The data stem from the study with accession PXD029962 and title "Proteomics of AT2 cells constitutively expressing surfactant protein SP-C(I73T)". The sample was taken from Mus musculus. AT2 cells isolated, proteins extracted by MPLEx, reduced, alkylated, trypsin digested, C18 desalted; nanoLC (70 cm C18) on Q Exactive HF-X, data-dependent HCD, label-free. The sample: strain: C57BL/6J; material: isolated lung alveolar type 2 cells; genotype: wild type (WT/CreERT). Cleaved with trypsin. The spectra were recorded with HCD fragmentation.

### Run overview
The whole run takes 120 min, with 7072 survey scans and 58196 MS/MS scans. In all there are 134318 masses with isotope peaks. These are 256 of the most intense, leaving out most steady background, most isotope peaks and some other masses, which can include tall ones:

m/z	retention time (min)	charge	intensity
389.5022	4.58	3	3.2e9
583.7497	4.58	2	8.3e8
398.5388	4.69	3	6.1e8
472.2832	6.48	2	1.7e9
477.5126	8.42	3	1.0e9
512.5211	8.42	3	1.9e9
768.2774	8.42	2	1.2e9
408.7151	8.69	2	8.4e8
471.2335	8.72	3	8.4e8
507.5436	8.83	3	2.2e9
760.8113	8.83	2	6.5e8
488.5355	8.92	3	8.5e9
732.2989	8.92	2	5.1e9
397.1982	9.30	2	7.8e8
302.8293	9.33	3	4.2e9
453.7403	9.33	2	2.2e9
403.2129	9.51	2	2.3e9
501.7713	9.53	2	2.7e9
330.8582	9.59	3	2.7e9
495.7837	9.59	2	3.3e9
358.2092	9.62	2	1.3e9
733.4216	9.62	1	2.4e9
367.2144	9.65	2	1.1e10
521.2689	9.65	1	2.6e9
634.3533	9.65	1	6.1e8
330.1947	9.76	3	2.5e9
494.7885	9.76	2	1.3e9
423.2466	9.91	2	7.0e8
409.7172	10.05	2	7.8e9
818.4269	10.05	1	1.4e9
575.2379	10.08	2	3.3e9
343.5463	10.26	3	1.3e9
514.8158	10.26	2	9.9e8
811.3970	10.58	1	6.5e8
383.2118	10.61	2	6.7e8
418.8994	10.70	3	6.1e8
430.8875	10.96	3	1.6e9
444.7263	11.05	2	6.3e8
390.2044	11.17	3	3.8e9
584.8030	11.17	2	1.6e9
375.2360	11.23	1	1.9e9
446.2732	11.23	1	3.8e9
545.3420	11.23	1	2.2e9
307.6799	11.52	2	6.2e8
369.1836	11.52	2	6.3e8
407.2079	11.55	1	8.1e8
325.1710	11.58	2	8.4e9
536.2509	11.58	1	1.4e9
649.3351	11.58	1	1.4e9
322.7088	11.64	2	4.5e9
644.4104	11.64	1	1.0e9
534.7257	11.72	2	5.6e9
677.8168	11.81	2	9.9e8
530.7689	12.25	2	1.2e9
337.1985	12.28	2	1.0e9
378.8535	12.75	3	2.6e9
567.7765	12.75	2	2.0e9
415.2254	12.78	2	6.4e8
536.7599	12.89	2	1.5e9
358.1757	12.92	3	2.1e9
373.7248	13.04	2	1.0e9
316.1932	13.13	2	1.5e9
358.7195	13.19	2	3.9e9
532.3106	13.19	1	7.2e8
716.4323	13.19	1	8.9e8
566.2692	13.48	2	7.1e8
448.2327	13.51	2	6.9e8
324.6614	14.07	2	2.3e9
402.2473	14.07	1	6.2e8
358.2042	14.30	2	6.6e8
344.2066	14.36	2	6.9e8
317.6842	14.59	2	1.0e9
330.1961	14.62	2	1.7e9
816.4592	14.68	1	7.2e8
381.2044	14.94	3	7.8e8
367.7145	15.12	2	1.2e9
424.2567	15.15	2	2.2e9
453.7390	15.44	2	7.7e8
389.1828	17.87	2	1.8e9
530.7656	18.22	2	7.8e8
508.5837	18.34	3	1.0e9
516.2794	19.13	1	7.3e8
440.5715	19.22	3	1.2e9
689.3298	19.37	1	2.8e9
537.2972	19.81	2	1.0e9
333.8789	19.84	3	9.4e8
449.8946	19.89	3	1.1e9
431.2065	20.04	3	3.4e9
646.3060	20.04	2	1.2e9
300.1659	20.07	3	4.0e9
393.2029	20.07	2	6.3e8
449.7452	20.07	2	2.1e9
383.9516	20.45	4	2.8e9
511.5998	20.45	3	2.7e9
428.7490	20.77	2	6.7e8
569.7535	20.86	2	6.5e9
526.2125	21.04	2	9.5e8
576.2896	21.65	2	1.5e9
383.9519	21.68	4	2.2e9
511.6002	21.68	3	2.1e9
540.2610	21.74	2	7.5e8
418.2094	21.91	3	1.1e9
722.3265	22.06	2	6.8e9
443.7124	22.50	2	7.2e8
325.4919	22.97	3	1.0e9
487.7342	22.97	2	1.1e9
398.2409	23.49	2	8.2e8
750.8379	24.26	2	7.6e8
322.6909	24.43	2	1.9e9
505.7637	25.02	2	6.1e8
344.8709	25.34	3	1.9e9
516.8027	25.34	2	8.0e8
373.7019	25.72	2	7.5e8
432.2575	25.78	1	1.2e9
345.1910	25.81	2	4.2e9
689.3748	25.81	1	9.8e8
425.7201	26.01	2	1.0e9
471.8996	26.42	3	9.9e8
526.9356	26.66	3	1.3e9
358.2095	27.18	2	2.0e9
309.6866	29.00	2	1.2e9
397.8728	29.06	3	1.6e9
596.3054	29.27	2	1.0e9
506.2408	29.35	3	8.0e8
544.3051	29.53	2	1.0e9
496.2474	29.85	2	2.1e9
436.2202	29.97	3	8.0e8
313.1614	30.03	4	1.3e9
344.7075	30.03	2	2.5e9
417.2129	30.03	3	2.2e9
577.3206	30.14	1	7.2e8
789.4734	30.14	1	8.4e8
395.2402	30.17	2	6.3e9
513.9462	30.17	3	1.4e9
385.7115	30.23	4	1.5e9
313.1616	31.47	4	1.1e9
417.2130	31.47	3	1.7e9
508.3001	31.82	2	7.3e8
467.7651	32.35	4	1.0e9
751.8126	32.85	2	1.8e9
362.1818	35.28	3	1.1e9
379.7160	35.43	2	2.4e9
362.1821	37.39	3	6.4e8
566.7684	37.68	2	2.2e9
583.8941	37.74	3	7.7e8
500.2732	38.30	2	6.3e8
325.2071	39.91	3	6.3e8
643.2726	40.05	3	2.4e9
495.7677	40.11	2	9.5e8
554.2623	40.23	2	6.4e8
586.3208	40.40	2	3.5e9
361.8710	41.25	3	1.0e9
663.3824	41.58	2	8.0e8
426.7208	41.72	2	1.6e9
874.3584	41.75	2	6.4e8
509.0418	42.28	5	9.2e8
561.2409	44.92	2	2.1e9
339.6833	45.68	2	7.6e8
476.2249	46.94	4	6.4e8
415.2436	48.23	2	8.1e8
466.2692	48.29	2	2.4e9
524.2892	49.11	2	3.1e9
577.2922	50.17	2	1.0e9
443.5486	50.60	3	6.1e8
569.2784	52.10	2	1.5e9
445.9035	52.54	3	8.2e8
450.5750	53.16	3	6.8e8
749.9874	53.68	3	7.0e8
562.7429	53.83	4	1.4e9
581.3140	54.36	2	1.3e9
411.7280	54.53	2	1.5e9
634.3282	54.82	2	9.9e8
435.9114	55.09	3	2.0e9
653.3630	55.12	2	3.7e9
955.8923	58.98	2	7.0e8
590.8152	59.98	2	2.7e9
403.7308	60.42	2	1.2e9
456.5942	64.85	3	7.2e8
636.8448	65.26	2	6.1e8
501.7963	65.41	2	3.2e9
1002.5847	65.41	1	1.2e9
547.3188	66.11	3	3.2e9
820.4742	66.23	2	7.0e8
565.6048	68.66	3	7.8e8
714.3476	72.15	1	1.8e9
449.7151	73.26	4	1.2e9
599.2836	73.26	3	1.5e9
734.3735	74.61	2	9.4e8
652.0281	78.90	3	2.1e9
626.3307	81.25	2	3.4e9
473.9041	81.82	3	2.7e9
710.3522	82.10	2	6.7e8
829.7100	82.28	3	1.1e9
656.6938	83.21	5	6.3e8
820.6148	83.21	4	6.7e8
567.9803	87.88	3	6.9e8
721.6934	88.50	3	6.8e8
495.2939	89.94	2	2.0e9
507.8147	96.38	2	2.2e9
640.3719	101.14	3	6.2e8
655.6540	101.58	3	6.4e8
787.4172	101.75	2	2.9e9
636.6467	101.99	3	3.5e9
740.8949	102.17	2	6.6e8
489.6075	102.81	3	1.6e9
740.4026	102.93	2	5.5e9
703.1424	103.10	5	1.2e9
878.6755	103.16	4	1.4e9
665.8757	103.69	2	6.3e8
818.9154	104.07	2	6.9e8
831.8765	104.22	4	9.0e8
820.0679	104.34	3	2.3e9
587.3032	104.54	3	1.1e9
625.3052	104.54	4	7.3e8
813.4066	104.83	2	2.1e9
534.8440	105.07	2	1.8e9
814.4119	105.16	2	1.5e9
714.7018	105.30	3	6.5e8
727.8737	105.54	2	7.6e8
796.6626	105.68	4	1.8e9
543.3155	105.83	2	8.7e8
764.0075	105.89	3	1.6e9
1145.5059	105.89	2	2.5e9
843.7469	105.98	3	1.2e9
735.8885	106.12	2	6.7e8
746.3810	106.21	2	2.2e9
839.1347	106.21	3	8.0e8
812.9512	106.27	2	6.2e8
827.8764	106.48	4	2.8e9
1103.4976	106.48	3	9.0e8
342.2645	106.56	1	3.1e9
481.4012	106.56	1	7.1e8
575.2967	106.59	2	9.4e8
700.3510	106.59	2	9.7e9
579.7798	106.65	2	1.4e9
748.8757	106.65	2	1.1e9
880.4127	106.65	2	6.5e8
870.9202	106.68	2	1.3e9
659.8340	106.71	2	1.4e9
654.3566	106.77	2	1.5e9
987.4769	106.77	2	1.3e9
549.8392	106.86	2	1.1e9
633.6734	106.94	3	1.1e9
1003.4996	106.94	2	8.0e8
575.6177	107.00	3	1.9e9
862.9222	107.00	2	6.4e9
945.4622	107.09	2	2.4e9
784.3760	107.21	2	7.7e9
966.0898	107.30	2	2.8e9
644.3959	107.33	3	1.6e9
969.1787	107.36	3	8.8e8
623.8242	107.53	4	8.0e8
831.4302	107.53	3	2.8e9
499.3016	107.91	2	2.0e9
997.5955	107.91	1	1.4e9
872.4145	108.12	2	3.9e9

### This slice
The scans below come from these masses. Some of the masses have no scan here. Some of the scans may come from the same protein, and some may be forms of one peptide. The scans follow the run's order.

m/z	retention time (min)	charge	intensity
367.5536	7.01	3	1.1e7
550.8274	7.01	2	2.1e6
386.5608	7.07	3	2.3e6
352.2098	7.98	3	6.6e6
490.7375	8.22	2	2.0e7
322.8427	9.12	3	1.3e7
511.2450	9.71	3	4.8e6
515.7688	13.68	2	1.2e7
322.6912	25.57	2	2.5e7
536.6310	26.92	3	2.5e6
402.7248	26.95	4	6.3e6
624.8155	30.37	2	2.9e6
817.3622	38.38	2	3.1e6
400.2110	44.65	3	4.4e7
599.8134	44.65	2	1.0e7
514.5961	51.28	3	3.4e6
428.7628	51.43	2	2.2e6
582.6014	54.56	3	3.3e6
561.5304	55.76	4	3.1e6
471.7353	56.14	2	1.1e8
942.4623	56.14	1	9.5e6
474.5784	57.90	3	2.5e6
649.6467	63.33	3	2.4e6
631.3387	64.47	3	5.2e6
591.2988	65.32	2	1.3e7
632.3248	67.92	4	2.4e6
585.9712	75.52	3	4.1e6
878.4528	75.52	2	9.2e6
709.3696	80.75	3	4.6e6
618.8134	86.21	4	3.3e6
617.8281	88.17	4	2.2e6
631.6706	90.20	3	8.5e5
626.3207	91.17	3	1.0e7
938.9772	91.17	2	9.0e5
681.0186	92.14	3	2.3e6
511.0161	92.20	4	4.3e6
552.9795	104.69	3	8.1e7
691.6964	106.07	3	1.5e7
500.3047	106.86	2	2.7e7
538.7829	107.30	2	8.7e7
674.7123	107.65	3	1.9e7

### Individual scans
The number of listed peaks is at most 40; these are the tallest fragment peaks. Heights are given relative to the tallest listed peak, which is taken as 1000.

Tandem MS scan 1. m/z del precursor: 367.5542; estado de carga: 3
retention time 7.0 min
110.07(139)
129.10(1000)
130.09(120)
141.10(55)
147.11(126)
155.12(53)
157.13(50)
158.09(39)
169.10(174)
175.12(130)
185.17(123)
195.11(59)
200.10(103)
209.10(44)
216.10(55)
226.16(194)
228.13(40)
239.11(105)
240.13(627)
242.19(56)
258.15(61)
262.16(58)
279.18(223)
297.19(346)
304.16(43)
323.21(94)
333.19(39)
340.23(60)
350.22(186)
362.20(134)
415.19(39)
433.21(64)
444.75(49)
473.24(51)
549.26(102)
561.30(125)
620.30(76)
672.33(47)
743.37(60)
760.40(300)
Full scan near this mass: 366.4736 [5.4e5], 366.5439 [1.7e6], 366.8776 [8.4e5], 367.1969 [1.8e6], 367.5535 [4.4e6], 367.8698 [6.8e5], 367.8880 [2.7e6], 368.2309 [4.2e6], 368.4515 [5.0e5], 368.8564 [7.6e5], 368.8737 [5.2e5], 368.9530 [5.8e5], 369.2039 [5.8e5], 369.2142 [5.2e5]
Putative IDs:
1. VLKAQAQSQK, probability 0.99
Source protein: Large ribosomal subunit protein eL34 (Rpl34, Q9D1R9)
Peak labels:
129.10: y1-H2O
297.19: b6-H2O^2
760.40: y7
362.20: y3
147.11: y1
561.30: y5
185.17: a2
130.09: y1-NH3
258.15: y2-NH3
743.37: y7-NH3
473.24: y4-NH3
444.75: y8^2
672.33: y6-NH3
415.19: int. QAQS

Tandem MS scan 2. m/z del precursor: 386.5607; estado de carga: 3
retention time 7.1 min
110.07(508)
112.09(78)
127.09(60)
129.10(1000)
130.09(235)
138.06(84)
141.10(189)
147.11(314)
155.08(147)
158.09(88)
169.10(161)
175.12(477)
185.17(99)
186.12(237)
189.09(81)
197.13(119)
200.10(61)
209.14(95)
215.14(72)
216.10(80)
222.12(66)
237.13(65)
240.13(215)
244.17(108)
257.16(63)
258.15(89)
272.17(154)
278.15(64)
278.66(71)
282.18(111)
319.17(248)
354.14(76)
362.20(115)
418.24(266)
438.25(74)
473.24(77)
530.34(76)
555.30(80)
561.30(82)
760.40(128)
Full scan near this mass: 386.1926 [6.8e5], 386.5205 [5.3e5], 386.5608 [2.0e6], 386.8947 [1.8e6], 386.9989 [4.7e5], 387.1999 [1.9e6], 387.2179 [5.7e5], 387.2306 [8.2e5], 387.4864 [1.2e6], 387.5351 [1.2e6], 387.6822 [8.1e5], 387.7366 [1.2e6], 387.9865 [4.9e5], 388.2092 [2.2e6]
Putative IDs:
1. VLK(+57.02)AQAQSQK, probability 0.25
2. (+57.02)-VLKAQAQSQK, probability 0.15
The fragments leave the site open.
Source protein: Large ribosomal subunit protein eL34 (Rpl34, Q9D1R9), if the peptide is right
Peak labels (first sequence):
129.10: y1-H2O
147.11: y1
130.09: y1-NH3
760.40: y7
362.20: y3
185.17: a2
258.15: y2-NH3
561.30: y5
473.24: y4-NH3
257.16: y2-H2O

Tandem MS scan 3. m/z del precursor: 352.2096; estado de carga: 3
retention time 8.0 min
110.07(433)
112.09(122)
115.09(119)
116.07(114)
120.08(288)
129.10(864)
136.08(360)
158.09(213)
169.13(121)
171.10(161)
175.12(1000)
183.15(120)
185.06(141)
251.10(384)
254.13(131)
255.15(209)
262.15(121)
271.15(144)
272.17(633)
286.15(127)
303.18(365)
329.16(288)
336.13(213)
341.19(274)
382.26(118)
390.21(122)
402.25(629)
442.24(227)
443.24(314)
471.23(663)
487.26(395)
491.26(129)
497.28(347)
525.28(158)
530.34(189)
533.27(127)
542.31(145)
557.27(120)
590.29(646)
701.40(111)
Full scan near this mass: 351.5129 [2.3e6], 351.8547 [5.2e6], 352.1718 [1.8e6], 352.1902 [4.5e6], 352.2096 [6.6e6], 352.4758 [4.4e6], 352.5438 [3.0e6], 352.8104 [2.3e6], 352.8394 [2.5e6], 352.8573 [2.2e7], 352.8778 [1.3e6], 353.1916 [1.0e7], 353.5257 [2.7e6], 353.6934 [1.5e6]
Putative IDs:
1. DGRPVKVQR, probability 0.99
Source protein: N-acylglucosamine 2-epimerase (Renbp, P82343)
Peak labels:
175.12: y1
402.25: y3
303.18: y2
497.28: a5
329.16: b3
158.09: y1-NH3
530.34: y4
525.28: b5
286.15: y2-NH3
112.09: R-NH3 immonium

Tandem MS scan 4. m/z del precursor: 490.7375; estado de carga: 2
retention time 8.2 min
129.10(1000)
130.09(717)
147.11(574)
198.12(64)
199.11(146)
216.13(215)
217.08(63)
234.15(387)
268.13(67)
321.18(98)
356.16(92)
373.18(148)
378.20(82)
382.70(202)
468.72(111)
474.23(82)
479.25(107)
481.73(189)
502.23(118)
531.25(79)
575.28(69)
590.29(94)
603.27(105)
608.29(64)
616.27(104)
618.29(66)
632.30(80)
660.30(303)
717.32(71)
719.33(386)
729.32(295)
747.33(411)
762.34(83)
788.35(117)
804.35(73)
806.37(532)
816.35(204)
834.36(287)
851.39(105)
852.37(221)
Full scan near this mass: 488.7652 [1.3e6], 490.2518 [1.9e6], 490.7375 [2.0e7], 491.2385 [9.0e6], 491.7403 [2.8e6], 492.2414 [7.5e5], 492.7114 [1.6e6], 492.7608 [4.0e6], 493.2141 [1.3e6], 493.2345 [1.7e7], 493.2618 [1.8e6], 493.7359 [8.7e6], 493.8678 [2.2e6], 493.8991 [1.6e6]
Putative IDs:
1. RESETSGSK, probability 0.60
2. RESETGSSK, probability 0.30
The order of two neighbouring residues is in doubt.
Source protein: Rho GTPase-activating protein 21 (Arhgap21, Q6DFV3), if the peptide is right
Peak labels (first sequence):
129.10: y1-H2O
130.09: y1-NH3
147.11: y1
806.37: a8
747.33: b7
234.15: y2
719.33: a7
729.32: b7-H2O
834.36: b8
216.13: y2-H2O
816.35: b8-H2O
481.73: precursor-H2O^2
373.18: b3
502.23: b4
479.25: y5
603.27: b5
356.16: b3-NH3
378.20: y4
474.23: a4
575.28: a5
608.29: y6
217.08: int. ES

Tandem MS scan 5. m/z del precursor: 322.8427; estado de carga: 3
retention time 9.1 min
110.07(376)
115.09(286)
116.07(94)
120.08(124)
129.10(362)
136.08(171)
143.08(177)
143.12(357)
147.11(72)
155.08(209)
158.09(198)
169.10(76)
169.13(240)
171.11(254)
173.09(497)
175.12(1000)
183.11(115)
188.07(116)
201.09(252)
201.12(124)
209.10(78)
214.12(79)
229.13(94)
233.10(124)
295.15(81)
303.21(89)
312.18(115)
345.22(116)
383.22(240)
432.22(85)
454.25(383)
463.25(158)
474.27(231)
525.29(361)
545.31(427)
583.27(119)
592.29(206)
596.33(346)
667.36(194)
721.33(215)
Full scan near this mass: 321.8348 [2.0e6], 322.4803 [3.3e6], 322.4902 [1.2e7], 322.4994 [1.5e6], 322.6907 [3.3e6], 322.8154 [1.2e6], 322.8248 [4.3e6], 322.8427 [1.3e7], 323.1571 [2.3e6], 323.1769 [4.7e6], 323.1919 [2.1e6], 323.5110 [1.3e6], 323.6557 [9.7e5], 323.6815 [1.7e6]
Putative IDs:
1. AEVAAAAAHR, probability 0.99
Source protein: Ubiquitin-like modifier-activating enzyme 7 (Uba7, Q9DBK7)
Peak labels:
175.12: y1
173.09: a2
454.25: y4
110.07: H immonium
525.29: y5
143.12: int. VA-CO
596.33: y6
115.09: int. AA-CO
171.11: int. VA
201.09: b2
383.22: y3
158.09: y1-NH3
667.36: y7
143.08: int. AA
312.18: y2
295.15: y2-NH3
214.12: int. AAA
209.10: int. AH

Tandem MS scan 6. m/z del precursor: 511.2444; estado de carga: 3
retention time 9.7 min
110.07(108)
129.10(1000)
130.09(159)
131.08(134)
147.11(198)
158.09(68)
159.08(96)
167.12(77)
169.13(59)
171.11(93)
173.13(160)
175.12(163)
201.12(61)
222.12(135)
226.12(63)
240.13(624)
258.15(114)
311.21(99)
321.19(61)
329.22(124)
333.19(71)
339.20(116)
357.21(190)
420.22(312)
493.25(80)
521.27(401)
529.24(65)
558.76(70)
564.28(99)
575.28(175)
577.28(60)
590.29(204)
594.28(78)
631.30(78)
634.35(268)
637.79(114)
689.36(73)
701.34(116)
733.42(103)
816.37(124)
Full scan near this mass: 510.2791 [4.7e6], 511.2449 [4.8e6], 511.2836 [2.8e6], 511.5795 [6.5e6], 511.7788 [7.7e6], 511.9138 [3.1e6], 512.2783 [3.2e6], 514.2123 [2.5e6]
Putative IDs:
1. GSLSAGDKDHAC(+57.02)SVK, probability 0.99
Source protein: Prostacyclin synthase (Ptgis, O35074)
Peak labels:
129.10: y1-H2O
240.13: b3-H2O
147.11: y1
130.09: y1-NH3
816.37: y7
701.34: y6
258.15: b3
637.79: y12^2
110.07: H immonium
564.28: y5
493.25: y4
594.28: y11^2
558.76: y10^2

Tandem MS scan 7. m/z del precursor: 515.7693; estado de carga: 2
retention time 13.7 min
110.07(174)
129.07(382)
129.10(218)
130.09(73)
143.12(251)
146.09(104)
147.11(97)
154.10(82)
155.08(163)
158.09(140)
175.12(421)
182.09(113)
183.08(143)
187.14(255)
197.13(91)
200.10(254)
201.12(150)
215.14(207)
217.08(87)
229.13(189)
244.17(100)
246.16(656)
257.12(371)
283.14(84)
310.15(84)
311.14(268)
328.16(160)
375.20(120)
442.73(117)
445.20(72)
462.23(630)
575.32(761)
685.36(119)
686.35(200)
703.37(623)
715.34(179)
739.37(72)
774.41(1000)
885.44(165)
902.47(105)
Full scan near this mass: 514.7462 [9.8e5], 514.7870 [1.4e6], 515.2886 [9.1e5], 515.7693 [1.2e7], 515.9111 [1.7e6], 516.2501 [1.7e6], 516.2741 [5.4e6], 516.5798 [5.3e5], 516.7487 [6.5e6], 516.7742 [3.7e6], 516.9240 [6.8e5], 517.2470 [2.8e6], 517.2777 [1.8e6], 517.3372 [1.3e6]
Putative IDs:
1. GAQAQLSEAR, probability 0.99
Source protein: Intraflagellar transport protein 57 homolog (Ift57, Q8BXG3)
Peak labels:
774.41: y7
575.32: y5
246.16: y2
462.23: y4
703.37: y6
175.12: y1
129.07: b2
257.12: b3
311.14: b4-NH3
200.10: int. AQ
686.35: y6-NH3
229.13: a3
885.44: y8-NH3
328.16: b4
201.12: int. LS
158.09: y1-NH3
375.20: y3
685.36: y6-H2O
442.73: y8-H2O^2
902.47: y8
217.08: int. SE
310.15: b4-H2O
445.20: y4-NH3

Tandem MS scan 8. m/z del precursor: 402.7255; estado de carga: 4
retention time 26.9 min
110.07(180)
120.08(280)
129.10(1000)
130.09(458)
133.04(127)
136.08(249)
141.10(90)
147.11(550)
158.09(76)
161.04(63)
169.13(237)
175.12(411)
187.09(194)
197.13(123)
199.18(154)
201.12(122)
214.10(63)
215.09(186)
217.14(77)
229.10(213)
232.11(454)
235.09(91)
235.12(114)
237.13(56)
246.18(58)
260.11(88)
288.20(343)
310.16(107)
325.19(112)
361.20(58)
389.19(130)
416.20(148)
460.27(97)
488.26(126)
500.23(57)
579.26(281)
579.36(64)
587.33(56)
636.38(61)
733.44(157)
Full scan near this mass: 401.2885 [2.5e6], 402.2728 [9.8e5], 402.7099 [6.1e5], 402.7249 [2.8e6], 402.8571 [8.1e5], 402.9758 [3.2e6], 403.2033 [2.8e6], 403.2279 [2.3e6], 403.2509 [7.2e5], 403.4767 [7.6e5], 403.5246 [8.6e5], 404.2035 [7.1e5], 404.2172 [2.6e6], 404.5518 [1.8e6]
Putative IDs:
1. C(+57.02)VYKPVQPGPHVVK, probability 0.90
Source protein: Filamin-B (Flnb, Q80X90)
Peak labels:
129.10: y1-H2O
147.11: y1
130.09: y1-NH3
232.11: a2
136.08: Y immonium
110.07: H immonium
733.44: y7
389.19: int. PGPH
133.04: a1
488.26: int. PGPHV
325.19: int. PVQ
260.11: b2
579.36: y5
636.38: y6
246.18: y2
587.33: int. PGPHVV

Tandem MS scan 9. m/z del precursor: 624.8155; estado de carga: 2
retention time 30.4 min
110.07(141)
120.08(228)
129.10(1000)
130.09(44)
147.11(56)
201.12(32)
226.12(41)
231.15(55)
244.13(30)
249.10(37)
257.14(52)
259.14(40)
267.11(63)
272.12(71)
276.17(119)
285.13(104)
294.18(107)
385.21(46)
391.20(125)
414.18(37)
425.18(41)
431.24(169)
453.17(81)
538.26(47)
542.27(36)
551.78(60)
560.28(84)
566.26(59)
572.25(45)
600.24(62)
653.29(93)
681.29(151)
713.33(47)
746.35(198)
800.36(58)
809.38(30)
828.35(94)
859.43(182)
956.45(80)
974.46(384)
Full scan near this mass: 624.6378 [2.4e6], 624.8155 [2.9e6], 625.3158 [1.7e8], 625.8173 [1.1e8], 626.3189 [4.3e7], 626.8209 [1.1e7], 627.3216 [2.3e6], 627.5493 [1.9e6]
Putative IDs:
1. KM(+15.99)QREHEFK, probability 0.90
Source protein: Uncharacterized protein C4orf54 homolog (E0CYV9)
Peak labels:
129.10: y1-H2O
120.08: F immonium
110.07: H immonium
276.17: y2-H2O
294.18: y2
560.28: y4
956.45: y7-NH3
147.11: y1
130.09: y1-NH3
542.27: y4-H2O
809.38: b6-NH3

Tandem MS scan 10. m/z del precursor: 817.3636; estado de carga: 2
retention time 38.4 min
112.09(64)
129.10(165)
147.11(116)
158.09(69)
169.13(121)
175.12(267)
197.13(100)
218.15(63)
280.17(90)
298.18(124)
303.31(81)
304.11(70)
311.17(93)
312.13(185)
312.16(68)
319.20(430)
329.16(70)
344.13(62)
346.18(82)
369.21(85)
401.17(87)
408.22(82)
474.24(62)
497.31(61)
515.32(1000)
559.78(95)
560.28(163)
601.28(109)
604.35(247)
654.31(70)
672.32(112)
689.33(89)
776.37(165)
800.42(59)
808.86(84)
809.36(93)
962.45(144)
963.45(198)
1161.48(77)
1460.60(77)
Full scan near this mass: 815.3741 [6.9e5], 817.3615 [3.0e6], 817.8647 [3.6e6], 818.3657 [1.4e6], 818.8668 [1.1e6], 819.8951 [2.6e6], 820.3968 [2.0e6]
Putative IDs:
1. C(+39.99)TVGDRWSSQQGNR, probability 0.70
Source protein: Putative intelectin 4 (Itln4, D9J346) (or a close relative), if the peptide is right
Peak labels:
175.12: y1
776.37: y7
962.45: y8
559.78: y9^2
689.33: y6
346.18: y3
329.16: y3-NH3
158.09: y1-NH3
112.09: R-NH3 immonium
474.24: y4
344.13: b3

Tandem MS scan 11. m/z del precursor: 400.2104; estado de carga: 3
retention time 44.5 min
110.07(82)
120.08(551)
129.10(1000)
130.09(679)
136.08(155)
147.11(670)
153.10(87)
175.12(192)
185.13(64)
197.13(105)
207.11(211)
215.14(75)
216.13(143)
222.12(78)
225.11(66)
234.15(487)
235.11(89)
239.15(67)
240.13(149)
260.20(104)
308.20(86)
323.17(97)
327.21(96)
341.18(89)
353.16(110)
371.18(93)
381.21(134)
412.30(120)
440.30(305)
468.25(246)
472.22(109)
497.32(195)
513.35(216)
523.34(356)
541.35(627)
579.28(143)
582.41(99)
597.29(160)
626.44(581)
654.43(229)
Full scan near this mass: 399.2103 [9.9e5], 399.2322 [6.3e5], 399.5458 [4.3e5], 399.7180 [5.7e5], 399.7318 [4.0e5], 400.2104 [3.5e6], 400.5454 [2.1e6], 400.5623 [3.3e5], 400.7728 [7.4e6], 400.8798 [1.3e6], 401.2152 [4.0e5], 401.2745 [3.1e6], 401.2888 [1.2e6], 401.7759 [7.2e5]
Putative IDs:
1. QKMTLESFSK, probability 0.99
Source protein: Glutathione S-transferase omega-1 (Gsto1, O09131)
Peak labels:
129.10: y1-H2O
130.09: y1-NH3
147.11: y1
120.08: F immonium
234.15: y2
468.25: y4
597.29: y5
240.13: b2-NH3
216.13: y2-H2O
579.28: y5-H2O
381.21: y3
472.22: b4-NH3
371.18: b3-NH3
239.15: b2-H2O
Further peaks fit a co-eluting peptide: RGILTLK [z=2] - y2 260.20, b3 327.21, b4 440.30, b5 541.35, b6 654.43

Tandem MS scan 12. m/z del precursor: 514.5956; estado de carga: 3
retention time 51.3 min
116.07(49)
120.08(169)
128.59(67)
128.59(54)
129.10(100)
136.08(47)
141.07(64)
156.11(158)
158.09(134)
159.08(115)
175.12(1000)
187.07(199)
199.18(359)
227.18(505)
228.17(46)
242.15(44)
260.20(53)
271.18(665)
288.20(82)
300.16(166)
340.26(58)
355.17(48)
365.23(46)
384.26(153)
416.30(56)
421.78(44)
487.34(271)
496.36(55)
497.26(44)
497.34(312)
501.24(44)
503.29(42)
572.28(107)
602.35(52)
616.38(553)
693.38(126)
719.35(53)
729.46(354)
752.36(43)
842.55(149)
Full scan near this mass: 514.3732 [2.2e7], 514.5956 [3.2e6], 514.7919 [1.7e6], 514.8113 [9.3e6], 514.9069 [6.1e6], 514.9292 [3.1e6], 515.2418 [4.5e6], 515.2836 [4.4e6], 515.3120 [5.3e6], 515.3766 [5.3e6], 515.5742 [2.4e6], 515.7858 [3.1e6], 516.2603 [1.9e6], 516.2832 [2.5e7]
Putative IDs:
1. C(+57.02)QNYGILPVNHAR, probability 0.90
Source protein: Ubiquitin-like modifier-activating enzyme 7 (Uba7, Q9DBK7)
Peak labels:
175.12: y1
158.09: y1-NH3
693.38: y6
136.08: Y immonium
497.26: y4

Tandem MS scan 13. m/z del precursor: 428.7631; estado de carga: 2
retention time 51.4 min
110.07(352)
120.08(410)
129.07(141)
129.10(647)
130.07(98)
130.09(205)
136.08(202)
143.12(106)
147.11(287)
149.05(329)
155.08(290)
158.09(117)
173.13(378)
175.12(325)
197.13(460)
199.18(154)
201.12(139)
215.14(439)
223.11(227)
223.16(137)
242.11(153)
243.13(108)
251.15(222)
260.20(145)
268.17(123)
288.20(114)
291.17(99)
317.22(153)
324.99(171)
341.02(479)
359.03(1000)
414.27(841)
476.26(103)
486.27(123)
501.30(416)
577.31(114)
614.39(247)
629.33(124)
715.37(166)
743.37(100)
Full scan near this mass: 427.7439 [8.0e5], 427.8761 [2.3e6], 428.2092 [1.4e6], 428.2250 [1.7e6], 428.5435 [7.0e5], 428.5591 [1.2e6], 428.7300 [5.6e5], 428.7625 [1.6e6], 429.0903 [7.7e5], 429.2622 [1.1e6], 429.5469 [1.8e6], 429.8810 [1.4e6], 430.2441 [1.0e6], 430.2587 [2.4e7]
Putative IDs:
1. ELLSPGIK, probability 0.99
Source protein: Ubiquitin carboxyl-terminal hydrolase 10 (Usp10, P52479)
Peak labels:
414.27: y4
129.10: y1-H2O
215.14: a2
501.30: y5
147.11: y1
614.39: y6
130.09: y1-NH3
242.11: int. SPG
317.22: y3
260.20: y2
268.17: int. PGI
243.13: b2

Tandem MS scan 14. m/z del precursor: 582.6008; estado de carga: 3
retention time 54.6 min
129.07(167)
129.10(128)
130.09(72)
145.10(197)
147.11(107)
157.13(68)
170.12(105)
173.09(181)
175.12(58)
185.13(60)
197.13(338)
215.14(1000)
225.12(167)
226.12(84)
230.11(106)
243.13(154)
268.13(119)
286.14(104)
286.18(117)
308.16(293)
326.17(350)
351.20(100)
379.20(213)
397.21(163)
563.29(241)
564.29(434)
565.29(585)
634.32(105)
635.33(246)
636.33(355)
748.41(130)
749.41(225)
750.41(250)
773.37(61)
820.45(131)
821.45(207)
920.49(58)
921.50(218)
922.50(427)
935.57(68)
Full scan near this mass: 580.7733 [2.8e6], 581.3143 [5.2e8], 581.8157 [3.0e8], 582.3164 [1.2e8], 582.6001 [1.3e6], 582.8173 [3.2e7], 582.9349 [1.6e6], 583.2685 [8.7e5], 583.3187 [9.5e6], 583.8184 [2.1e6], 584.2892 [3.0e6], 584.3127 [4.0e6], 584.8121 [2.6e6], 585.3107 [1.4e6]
Putative IDs:
1. SC(+57.02)PQWNSLTTC(+57.02)HVR, probability 0.60
2. IMDNGFAGC(+57.02)VHFSYK, probability 0.05
Another sequence also explains some of the peaks.
Source protein: DNA damage-regulated autophagy modulator protein 1 (Dram1, Q9DC58), if the peptide is right
Peak labels (first sequence):
286.14: y4^2
773.37: y6
175.12: y1

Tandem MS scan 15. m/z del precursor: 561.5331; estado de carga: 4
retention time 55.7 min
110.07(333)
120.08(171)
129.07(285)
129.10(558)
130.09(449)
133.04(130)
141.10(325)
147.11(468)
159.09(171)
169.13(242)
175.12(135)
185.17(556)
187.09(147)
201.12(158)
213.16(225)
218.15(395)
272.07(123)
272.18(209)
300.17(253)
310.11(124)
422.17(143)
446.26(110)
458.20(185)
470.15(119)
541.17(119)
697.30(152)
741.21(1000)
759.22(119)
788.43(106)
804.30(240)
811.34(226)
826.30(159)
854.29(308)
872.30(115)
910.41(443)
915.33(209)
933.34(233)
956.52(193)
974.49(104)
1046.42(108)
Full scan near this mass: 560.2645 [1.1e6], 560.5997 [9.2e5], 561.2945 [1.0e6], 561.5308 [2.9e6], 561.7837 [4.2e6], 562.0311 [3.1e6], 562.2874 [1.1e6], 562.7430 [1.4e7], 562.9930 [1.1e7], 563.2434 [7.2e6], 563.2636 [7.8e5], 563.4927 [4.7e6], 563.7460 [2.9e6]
Putative IDs:
1. LWMAAM(+15.99)QQDPVASSHKIDAK, probability 0.50
2. LWM(+15.99)AAMQQDPVASSHKIDAK, probability 0.40
The fragments leave the site open.
Source protein: Glutathione S-transferase omega-1 (Gsto1, O09131)
Peak labels (first sequence):
129.10: y1-H2O
147.11: y1
130.09: y1-NH3
218.15: y2
110.07: H immonium
300.17: b2
272.18: a2
956.52: y9
159.09: W immonium
201.12: y2-NH3
446.26: y4

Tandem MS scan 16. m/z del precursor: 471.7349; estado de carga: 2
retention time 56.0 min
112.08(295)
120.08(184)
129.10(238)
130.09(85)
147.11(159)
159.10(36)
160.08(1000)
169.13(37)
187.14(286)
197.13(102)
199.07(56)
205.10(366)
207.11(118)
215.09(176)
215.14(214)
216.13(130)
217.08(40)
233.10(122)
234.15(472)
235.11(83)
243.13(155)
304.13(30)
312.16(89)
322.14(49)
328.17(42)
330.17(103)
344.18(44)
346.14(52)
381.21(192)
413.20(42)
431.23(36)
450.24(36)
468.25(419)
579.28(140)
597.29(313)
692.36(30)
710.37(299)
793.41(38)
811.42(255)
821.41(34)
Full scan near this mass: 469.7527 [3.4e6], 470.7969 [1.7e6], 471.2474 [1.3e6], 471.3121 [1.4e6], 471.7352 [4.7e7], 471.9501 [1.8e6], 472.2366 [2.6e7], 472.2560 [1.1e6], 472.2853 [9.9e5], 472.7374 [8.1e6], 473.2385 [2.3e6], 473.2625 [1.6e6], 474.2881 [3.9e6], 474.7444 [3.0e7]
Relative to scan 11, this peptide measures about 256.15 Da lighter. Shared peaks include that scan's y1, y2, y3, y4 and y5.
Putative IDs:
1. MTLESFSK, probability 0.99
Source protein: Glutathione S-transferase omega-1 (Gsto1, O09131)
Peak labels:
234.15: y2
468.25: y4
205.10: a2
597.29: y5
710.37: y6
187.14: int. TL-CO
811.42: y7
129.10: y1-H2O
215.14: int. TL
381.21: y3
120.08: F immonium
215.09: b2-H2O
147.11: y1
243.13: int. LE
579.28: y5-H2O
216.13: y2-H2O
233.10: b2
207.11: int. SF-CO
330.17: int. LES
197.13: int. TL-H2O
312.16: int. LES-H2O
130.09: y1-NH3
235.11: int. SF
199.07: int. ES-H2O
322.14: int. SFS
344.18: int. TLE
328.17: b3-H2O
217.08: int. ES
793.41: y7-H2O
450.24: y4-H2O
304.13: int. SFS-H2O
692.36: y6-H2O

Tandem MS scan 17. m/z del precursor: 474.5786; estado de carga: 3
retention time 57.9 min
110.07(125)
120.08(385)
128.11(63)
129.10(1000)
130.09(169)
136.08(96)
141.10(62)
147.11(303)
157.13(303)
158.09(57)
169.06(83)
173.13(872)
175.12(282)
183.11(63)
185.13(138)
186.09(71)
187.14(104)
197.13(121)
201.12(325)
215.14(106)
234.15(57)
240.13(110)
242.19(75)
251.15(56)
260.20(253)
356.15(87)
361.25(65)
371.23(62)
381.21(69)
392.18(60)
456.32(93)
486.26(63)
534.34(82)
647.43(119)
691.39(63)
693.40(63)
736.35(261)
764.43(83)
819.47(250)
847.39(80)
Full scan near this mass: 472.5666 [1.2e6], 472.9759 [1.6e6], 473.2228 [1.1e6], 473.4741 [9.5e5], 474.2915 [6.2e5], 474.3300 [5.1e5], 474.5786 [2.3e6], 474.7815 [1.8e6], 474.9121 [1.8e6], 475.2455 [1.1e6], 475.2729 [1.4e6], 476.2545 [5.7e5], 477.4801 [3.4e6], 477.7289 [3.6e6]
Putative IDs:
1. SLDIKEPEEFSK, probability 0.90
Source protein: FSD1-like protein (Fsd1l, Q8BYN5)
Peak labels:
129.10: y1-H2O
173.13: a2
120.08: F immonium
201.12: b2
147.11: y1
736.35: y6
130.09: y1-NH3
356.15: int. EPE
847.39: y7-H2O
381.21: y3
486.26: int. DIKE
183.11: b2-H2O
371.23: int. IKE
234.15: y2

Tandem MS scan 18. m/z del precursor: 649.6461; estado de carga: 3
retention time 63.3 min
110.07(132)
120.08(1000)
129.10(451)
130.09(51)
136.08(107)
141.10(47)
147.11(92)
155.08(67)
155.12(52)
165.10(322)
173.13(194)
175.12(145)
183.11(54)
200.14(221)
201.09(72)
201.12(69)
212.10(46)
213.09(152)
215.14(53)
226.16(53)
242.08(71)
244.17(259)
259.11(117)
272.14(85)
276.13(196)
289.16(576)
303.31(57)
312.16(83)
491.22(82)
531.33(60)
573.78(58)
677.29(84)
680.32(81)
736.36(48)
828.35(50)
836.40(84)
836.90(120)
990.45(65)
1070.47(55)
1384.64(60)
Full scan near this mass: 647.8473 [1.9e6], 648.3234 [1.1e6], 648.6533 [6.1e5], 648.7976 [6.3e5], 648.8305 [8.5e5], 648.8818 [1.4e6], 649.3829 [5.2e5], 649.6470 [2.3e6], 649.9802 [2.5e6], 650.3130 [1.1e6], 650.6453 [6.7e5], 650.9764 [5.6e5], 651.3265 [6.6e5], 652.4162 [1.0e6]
Putative IDs:
1. FQAEIPDRLAEGESDNR, probability 0.99
Source protein: Metastasis-associated protein MTA2 (Mta2, Q9R190)
Peak labels:
120.08: F immonium
289.16: y2
276.13: b2
213.09: int. PD
175.12: y1
836.90: y15^2+i
259.11: b2-NH3
272.14: y2-NH3
677.29: y6
836.40: y15^2
491.22: y4
201.09: int. AE
990.45: y9
573.78: y10^2
736.36: y13^2

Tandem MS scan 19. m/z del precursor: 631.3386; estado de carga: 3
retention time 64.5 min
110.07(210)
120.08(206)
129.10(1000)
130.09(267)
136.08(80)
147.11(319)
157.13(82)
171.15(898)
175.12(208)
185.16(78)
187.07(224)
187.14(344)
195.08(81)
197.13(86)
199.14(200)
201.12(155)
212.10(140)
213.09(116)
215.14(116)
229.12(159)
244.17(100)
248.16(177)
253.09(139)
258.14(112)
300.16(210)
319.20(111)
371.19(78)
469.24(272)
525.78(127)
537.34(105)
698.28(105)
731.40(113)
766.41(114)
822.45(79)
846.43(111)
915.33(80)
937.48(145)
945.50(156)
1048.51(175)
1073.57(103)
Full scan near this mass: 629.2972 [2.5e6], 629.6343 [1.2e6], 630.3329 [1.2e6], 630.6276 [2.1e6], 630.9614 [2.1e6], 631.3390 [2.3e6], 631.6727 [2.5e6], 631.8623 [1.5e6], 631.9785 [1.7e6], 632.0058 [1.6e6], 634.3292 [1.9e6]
Putative IDs: unknown

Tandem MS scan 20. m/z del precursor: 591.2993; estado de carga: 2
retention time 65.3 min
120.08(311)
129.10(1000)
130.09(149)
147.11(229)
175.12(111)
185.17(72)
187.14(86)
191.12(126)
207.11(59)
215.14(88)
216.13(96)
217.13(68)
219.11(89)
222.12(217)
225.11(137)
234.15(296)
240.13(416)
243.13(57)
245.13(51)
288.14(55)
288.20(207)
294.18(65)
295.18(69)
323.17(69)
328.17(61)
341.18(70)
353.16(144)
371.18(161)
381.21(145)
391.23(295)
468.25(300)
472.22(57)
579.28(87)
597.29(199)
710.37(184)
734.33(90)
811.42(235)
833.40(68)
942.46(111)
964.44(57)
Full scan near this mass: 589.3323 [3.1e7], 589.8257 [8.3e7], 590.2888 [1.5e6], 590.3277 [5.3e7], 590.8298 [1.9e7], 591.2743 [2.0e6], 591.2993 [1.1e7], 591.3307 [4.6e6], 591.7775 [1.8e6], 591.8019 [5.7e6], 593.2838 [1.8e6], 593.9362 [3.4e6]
Against scan 11, the neutral mass is about 17.03 Da lighter. The peaks in common include that scan's y1, y2, y3, y4 and y5.
Putative IDs:
1. (-17.03)-QKMTLESFSK, probability 0.99
Source protein: Glutathione S-transferase omega-1 (Gsto1, O09131)
Peak labels:
129.10: y1-H2O
240.13: b2
120.08: F immonium
468.25: y4
234.15: y2
811.42: y7
147.11: y1
222.12: b2-H2O
597.29: y5
710.37: y6
371.18: b3
130.09: y1-NH3
381.21: y3
353.16: b3-H2O
942.46: y8
216.13: y2-H2O
215.14: int. TL
579.28: y5-H2O
187.14: int. TL-CO
243.13: int. LE
472.22: b4

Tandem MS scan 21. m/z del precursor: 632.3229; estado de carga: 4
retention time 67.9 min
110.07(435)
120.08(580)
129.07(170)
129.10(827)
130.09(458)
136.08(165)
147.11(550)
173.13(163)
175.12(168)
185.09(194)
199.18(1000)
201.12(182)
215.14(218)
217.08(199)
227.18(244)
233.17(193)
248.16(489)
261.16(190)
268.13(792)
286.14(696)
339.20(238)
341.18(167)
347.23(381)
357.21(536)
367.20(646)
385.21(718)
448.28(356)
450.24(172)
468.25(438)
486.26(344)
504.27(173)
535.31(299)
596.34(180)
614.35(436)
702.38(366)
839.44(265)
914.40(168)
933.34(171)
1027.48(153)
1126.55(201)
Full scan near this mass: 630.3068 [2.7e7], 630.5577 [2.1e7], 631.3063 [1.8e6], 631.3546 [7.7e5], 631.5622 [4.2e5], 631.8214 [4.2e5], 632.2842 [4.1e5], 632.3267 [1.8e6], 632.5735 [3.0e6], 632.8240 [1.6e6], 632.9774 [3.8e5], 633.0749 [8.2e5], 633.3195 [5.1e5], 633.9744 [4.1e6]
Putative IDs:
1. LLESDSRPQNLFSAEHGQEQLK, probability 0.60
Source protein: Ubiquitin-like modifier-activating enzyme 7 (Uba7, Q9DBK7), if the peptide is right
Peak labels:
199.18: a2
129.10: y1-H2O
120.08: F immonium
147.11: y1
130.09: y1-NH3
110.07: H immonium
702.38: y6
839.44: y7
227.18: b2
1126.55: y10

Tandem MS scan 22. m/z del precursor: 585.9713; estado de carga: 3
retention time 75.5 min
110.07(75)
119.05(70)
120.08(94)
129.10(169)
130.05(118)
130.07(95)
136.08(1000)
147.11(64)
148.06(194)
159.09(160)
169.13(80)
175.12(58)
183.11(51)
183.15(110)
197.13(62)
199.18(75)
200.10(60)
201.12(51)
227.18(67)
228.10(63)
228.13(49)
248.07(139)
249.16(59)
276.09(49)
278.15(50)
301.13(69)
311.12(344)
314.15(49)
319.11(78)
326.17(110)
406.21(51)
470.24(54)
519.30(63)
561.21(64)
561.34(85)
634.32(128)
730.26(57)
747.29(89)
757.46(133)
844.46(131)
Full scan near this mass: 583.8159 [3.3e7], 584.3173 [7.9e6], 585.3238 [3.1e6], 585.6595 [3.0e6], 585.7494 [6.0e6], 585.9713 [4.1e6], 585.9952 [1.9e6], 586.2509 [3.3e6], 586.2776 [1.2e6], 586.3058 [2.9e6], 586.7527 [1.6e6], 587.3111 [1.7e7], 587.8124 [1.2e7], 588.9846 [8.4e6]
Putative IDs:
1. ILAQDGEGQPIDIQMK, probability 0.90
Source protein: Filamin-B (Flnb, Q80X90)
Peak labels:
129.10: y1-H2O
844.46: y7
634.32: y5
199.18: a2
227.18: b2
147.11: y1
519.30: y4
406.21: y3
278.15: y2

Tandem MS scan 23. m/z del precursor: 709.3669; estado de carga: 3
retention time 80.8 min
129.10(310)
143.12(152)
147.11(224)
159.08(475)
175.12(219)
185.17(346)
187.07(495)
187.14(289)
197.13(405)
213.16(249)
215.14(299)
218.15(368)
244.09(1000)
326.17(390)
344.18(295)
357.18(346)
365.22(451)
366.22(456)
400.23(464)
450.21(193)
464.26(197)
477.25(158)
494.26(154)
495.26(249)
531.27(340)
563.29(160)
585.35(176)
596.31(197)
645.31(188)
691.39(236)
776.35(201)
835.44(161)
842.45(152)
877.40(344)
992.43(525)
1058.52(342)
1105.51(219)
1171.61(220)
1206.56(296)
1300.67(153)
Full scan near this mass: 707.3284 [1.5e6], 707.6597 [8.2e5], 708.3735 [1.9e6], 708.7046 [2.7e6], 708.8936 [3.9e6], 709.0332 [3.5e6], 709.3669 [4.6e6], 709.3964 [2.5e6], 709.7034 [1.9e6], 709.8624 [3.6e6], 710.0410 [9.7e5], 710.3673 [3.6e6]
Putative IDs:
1. DAGEGLLAVQ(+0.98)ITDQEGKPQR, probability 0.60
2. DAGEGLLAVQITDQEGKPQR with an M+1 precursor, probability 0.25
Either deamidation, or the instrument picked a heavier isotope.
Source protein: Filamin-B (Flnb, Q80X90)
Peak labels (first sequence):
244.09: b3
187.07: b2
159.08: a2
400.23: y3
326.17: int. Q(+0.98)IT-H2O
357.18: int. GEGL
1058.52: y9
344.18: int. Q(+0.98)IT
1171.61: y10
175.12: y1
585.35: y5
842.45: y7

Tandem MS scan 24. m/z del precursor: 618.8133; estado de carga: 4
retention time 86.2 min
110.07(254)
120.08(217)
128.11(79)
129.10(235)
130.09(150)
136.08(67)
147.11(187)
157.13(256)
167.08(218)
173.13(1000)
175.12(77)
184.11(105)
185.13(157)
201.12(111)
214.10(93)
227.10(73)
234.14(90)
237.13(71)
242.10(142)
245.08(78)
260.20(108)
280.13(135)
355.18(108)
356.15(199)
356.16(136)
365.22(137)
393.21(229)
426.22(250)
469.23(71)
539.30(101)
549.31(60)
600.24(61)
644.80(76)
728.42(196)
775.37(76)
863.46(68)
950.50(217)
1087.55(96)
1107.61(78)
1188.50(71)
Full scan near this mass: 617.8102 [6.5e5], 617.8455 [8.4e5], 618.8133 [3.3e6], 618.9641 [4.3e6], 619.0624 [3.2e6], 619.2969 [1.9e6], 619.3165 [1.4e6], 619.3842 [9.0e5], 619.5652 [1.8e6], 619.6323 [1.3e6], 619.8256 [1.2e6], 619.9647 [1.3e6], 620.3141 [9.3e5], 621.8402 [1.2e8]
Putative IDs:
1. QMIAIADENQNHHLEPEEILK, probability 0.60
Source protein: 45 kDa calcium-binding protein (Sdf4, Q61112), if the peptide is right
Peak labels:
110.07: H immonium
426.22: b4-H2O
129.10: y1-H2O
356.15: int. EPE
728.42: y6
147.11: y1
130.09: y1-NH3
242.10: b2-H2O
356.16: b3-NH3
355.18: b3-H2O
260.20: y2
539.30: b5-H2O
1107.61: y9
469.23: int. LEPE

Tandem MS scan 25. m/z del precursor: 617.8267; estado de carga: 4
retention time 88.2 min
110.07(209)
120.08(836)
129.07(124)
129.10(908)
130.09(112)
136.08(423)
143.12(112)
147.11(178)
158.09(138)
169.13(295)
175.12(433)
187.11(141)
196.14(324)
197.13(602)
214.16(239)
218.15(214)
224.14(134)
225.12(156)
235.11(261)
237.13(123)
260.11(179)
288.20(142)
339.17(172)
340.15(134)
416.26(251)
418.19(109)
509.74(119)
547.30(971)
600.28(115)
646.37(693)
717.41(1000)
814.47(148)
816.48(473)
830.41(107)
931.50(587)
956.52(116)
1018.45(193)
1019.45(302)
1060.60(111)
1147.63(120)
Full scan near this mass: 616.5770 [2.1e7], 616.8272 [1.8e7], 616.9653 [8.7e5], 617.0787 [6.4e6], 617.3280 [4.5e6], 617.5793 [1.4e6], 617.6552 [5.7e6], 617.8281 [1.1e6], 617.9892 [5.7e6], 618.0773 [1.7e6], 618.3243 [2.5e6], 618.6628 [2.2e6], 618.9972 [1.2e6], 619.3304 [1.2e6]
Putative IDs:
1. LKLWMAAMQQDPVASSHKIDAK, probability 0.60
Source protein: Glutathione S-transferase omega-1 (Gsto1, O09131), if the peptide is right
Peak labels:
129.10: y1-H2O
169.13: b3-H2O^2
218.15: y2
110.07: H immonium
147.11: y1
814.47: b7
956.52: y9
130.09: y1-NH3

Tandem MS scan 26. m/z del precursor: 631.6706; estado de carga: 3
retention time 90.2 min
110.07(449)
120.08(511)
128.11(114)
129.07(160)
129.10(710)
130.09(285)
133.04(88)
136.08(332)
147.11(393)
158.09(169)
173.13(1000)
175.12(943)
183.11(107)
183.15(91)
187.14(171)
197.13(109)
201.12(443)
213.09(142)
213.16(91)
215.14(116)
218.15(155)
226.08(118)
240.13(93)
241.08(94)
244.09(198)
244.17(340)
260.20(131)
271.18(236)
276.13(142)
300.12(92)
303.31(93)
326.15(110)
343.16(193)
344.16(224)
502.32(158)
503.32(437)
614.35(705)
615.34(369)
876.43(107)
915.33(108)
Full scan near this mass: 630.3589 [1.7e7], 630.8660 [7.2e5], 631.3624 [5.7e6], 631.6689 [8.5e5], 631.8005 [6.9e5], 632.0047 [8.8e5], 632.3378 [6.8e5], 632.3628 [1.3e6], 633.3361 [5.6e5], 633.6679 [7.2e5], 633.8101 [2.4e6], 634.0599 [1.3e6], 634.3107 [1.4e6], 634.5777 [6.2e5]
Putative IDs: none found

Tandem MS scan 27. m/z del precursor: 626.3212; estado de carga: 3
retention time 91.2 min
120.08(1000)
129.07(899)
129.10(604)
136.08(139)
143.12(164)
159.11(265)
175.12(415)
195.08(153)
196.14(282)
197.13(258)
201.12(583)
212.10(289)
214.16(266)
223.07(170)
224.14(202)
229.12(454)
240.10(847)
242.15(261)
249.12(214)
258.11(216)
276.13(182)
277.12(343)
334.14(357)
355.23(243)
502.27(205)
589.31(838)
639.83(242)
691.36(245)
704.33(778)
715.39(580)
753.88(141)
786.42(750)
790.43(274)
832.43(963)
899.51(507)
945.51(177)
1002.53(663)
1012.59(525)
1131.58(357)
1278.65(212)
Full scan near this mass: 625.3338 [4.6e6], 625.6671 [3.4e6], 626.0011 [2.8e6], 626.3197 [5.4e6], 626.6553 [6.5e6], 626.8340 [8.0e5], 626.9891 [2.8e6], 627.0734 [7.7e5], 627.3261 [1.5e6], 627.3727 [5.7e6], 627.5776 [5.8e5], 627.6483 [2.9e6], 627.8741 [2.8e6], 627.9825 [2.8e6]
Putative IDs:
1. EQIDIFEGIKDSQAQR, probability 0.99
Source protein: Succinate--CoA ligase [GDP-forming] subunit beta, mitochondrial (Suclg2, Q9Z2I8)
Peak labels:
120.08: F immonium
832.43: y7
240.10: b2-H2O
589.31: y5
704.33: y6
1002.53: y9
201.12: int. ID-CO
229.12: int. ID
175.12: y1
1131.58: y10
334.14: int. FEG
277.12: int. FE
214.16: int. QI-CO
242.15: int. QI
639.83: y11^2
258.11: b2
249.12: int. FE-CO
1278.65: y11
502.27: y4
945.51: y8
753.88: y13^2

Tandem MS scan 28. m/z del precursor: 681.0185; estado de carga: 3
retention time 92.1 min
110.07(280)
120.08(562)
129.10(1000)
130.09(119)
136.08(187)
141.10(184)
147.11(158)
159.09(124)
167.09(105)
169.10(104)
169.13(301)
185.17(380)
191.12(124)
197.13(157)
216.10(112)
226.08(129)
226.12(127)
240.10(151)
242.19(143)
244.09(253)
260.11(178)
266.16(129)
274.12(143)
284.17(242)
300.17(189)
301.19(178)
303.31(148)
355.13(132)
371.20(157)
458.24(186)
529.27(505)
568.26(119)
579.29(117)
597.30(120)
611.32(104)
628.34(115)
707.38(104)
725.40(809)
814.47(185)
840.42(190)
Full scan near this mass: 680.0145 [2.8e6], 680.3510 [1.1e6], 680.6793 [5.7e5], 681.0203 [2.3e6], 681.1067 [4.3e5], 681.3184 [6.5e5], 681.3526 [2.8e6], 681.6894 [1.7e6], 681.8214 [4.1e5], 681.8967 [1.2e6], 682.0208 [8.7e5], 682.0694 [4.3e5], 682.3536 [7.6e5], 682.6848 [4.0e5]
Putative IDs:
1. LKLWMAAMQQDPVASSHK, probability 0.99
Source protein: Glutathione S-transferase omega-1 (Gsto1, O09131)
Peak labels:
129.10: y1-H2O
725.40: y7
529.27: y5
169.13: b3-H2O^2
110.07: H immonium
244.09: int. QD
284.17: y2
840.42: y8
300.17: int. LW
458.24: y4
814.47: b7
260.11: int. MQ
147.11: y1
197.13: int. PV
371.20: y3
242.19: b2
274.12: int. MAA
266.16: y2-H2O
159.09: W immonium
130.09: y1-NH3
579.29: int. PVASSH
628.34: y6
216.10: int. QD-CO
611.32: y6-NH3
707.38: y7-H2O

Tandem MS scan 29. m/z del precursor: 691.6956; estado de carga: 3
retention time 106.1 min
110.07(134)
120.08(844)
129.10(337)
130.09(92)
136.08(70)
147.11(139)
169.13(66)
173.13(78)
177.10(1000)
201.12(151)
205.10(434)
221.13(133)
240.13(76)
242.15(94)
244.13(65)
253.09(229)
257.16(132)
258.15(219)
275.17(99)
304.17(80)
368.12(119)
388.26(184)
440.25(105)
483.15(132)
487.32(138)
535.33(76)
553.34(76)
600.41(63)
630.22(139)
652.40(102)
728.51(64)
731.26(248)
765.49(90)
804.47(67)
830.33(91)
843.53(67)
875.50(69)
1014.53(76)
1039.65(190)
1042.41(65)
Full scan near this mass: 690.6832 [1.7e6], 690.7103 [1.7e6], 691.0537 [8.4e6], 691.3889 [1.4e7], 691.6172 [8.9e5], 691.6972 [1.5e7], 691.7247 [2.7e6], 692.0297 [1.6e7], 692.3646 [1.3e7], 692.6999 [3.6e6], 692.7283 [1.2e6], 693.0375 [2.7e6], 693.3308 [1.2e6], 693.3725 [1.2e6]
Putative IDs:
1. GFVTFDDHDPVDKIVLQK, probability 0.99
Source protein: Heterogeneous nuclear ribonucleoproteins A2/B1 (Hnrnpa2b1, O88569)
Peak labels:
177.10: a2
120.08: F immonium
205.10: b2
129.10: y1-H2O
253.09: int. DH
258.15: y2-NH3
1039.65: y9
388.26: y3
201.12: int. VT
147.11: y1
487.32: y4
110.07: H immonium
483.15: int. DDHD
257.16: y2-H2O
368.12: int. DDH
440.25: int. PVDK
652.40: int. PVDKIV
275.17: y2
242.15: int. LQ
130.09: y1-NH3
304.17: b3
173.13: int. VT-CO
553.34: int. PVDKI
843.53: y7
244.13: int. DK
728.51: y6
600.41: y5

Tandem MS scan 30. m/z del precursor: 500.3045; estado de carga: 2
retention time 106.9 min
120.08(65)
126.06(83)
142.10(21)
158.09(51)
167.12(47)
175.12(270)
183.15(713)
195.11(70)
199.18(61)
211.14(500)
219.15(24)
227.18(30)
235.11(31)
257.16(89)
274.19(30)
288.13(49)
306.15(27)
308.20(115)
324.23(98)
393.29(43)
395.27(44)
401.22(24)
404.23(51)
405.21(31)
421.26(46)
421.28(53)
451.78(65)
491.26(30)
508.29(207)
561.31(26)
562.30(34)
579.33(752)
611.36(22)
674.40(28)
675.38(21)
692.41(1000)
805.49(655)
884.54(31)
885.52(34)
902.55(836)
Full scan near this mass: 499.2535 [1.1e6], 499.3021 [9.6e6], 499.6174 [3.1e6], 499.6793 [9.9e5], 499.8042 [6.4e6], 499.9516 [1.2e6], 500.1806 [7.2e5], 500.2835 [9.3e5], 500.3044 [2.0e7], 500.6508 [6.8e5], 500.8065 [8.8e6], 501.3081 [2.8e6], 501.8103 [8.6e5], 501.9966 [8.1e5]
Putative IDs:
1. PPLIASFVR, probability 0.99
Source protein: Glutathione S-transferase omega-1 (Gsto1, O09131)
Peak labels:
692.41: y6
902.55: y8
579.33: y5
183.15: int. PL-CO
805.49: y7
211.14: int. PL
175.12: y1
508.29: y4
308.20: b3
324.23: int. PLI
257.16: y2-NH3
195.11: b2
120.08: F immonium
451.78: y8^2
199.18: int. LI-CO
421.28: b4
404.23: y3-NH3
158.09: y1-NH3
288.13: int. ASF-H2O
167.12: a2
421.26: y3
395.27: int. PLIA
393.29: a4
885.52: y8-NH3
562.30: y5-NH3
235.11: int. SF
884.54: y8-H2O
405.21: int. ASFV
227.18: int. LI
491.26: y4-NH3
274.19: y2
674.40: y6-H2O
306.15: int. ASF
561.31: y5-H2O
675.38: y6-NH3

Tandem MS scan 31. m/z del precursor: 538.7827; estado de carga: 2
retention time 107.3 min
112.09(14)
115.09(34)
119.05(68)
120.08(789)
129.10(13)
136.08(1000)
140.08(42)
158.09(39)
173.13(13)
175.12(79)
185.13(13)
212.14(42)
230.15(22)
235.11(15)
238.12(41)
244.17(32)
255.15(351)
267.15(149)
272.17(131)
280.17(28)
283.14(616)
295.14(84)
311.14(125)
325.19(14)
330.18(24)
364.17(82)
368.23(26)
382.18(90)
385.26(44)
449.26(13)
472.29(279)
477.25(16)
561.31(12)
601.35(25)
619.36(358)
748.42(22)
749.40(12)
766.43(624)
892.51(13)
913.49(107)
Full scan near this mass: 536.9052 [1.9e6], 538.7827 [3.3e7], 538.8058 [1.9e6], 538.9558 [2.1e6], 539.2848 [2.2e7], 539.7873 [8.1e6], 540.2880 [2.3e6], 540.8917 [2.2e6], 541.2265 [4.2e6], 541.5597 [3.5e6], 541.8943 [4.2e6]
Putative IDs:
1. YFFFSLPR, probability 0.99
Source protein: Putative intelectin 4 (Itln4, D9J346)
Peak labels:
136.08: Y immonium
120.08: F immonium
766.43: y6
283.14: a2
619.36: y5
255.15: y2-NH3
472.29: y4
267.15: int. FF-CO
272.17: y2
311.14: b2
913.49: y7
382.18: int. FFS
295.14: int. FF
364.17: int. FFS-H2O
175.12: y1
385.26: y3
158.09: y1-NH3
368.23: y3-NH3
601.35: y5-H2O
748.42: y6-H2O
235.11: int. FS
112.09: R-NH3 immonium
749.40: y6-NH3

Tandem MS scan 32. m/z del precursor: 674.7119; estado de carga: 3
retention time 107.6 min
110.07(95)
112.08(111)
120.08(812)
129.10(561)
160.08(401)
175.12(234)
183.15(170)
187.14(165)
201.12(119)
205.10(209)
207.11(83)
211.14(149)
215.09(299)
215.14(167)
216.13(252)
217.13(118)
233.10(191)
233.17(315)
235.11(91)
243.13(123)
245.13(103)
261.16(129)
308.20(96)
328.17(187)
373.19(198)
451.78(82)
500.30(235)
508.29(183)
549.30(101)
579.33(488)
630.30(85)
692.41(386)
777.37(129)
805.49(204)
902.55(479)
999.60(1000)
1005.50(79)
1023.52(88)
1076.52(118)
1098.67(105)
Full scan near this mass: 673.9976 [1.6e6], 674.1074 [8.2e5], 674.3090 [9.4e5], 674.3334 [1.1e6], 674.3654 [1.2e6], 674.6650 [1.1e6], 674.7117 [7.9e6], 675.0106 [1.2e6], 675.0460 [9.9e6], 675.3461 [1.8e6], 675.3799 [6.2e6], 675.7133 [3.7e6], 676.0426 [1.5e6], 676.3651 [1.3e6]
Compared with scan 30, the neutral mass is about 1022.52 Da heavier. Recurring here: scan 30's y1, y4, y5, y6, y7, y8 and y8^2.
Putative IDs:
1. MTLESFSKVPPLIASFVR, probability 0.99
Source protein: Glutathione S-transferase omega-1 (Gsto1, O09131)
Peak labels:
999.60: y9
120.08: F immonium
579.33: y5
902.55: y8
692.41: y6
215.09: b2-H2O
216.13: int. SK
500.30: y9^2
175.12: y1
205.10: a2
805.49: y7
233.10: b2
328.17: b3-H2O
508.29: y4
183.15: int. PL-CO
215.14: int. TL
187.14: int. TL-CO
211.14: int. PL
243.13: int. LE
1098.67: y10
308.20: int. PPL
235.11: int. SF
1023.52: b9
207.11: int. SF-CO
451.78: y8^2

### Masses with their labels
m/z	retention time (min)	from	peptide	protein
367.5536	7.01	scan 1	VLKAQAQSQK	Rpl34
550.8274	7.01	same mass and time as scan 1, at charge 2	VLKAQAQSQK	Rpl34
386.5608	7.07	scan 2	VLK(+57.02)AQAQSQK (only a guess)	Rpl34, if the peptide is right
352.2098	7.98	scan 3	DGRPVKVQR	Renbp
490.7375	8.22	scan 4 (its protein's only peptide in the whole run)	RESETSGSK (uncertain)	Arhgap21, if the peptide is right (rests on one peptide)
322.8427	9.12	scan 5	AEVAAAAAHR	Uba7
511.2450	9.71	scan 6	GSLSAGDKDHAC(+57.02)SVK	Ptgis
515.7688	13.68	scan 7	GAQAQLSEAR	Ift57
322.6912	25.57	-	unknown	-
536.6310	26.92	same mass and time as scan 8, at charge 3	C(+57.02)VYKPVQPGPHVVK	Flnb
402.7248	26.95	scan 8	C(+57.02)VYKPVQPGPHVVK	Flnb
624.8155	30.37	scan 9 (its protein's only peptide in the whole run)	KM(+15.99)QREHEFK	Uncharacterized protein C4orf54 homolog (E0CYV9) (rests on one peptide)
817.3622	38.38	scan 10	C(+39.99)TVGDRWSSQQGNR (uncertain)	Itln4 (or a close relative), if the peptide is right
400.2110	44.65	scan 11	QKMTLESFSK	Gsto1
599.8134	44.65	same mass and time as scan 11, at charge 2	QKMTLESFSK	Gsto1
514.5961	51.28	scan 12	C(+57.02)QNYGILPVNHAR	Uba7
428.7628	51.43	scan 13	ELLSPGIK	Usp10
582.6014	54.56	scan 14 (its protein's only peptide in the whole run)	SC(+57.02)PQWNSLTTC(+57.02)HVR (uncertain)	Dram1, if the peptide is right (rests on one peptide)
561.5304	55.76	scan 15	LWMAAM(+15.99)QQDPVASSHKIDAK (site uncertain)	Gsto1
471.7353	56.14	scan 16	MTLESFSK	Gsto1
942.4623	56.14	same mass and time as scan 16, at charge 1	MTLESFSK	Gsto1
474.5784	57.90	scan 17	SLDIKEPEEFSK	Fsd1l
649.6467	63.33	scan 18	FQAEIPDRLAEGESDNR	Mta2
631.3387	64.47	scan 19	unknown	-
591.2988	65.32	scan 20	(-17.03)-QKMTLESFSK	Gsto1
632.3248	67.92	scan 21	LLESDSRPQNLFSAEHGQEQLK (uncertain)	Uba7, if the peptide is right
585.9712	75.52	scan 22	ILAQDGEGQPIDIQMK	Flnb
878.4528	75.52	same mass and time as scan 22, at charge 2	ILAQDGEGQPIDIQMK	Flnb
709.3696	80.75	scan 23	DAGEGLLAVQ(+0.98)ITDQEGKPQR (uncertain)	Flnb
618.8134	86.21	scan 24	QMIAIADENQNHHLEPEEILK (uncertain)	Sdf4, if the peptide is right
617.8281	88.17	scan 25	LKLWMAAMQQDPVASSHKIDAK (uncertain)	Gsto1, if the peptide is right
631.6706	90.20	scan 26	unknown	-
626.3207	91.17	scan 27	EQIDIFEGIKDSQAQR	Suclg2
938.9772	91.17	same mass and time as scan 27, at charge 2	EQIDIFEGIKDSQAQR	Suclg2
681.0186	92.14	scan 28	LKLWMAAMQQDPVASSHK	Gsto1
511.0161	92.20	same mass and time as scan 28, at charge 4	LKLWMAAMQQDPVASSHK	Gsto1
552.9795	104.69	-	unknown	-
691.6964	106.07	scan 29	GFVTFDDHDPVDKIVLQK	Hnrnpa2b1
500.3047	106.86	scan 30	PPLIASFVR	Gsto1
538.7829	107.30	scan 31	YFFFSLPR	Itln4
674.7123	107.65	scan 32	MTLESFSKVPPLIASFVR	Gsto1

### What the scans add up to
- Scans 5 and 12: 2 peptides of Ubiquitin-like modifier-activating enzyme 7 (Uba7, Q9DBK7). These scans cover residues 480-489 and 794-806 of its 977 residues. Scan 21 may belong here too.
- Scans 8, 22 and 23: 3 peptides of Filamin-B (Flnb, Q80X90). These scans cover residues 416-429, 682-697 and 1546-1565 of its 2602 residues.
- Scans 11, 15, 16, 20, 28, 30 and 32: 6 peptides of Glutathione S-transferase omega-1 (Gsto1, O09131). These scans cover residues 113-132 and 198-219 of its 240 residues. Scan 25 may belong here too.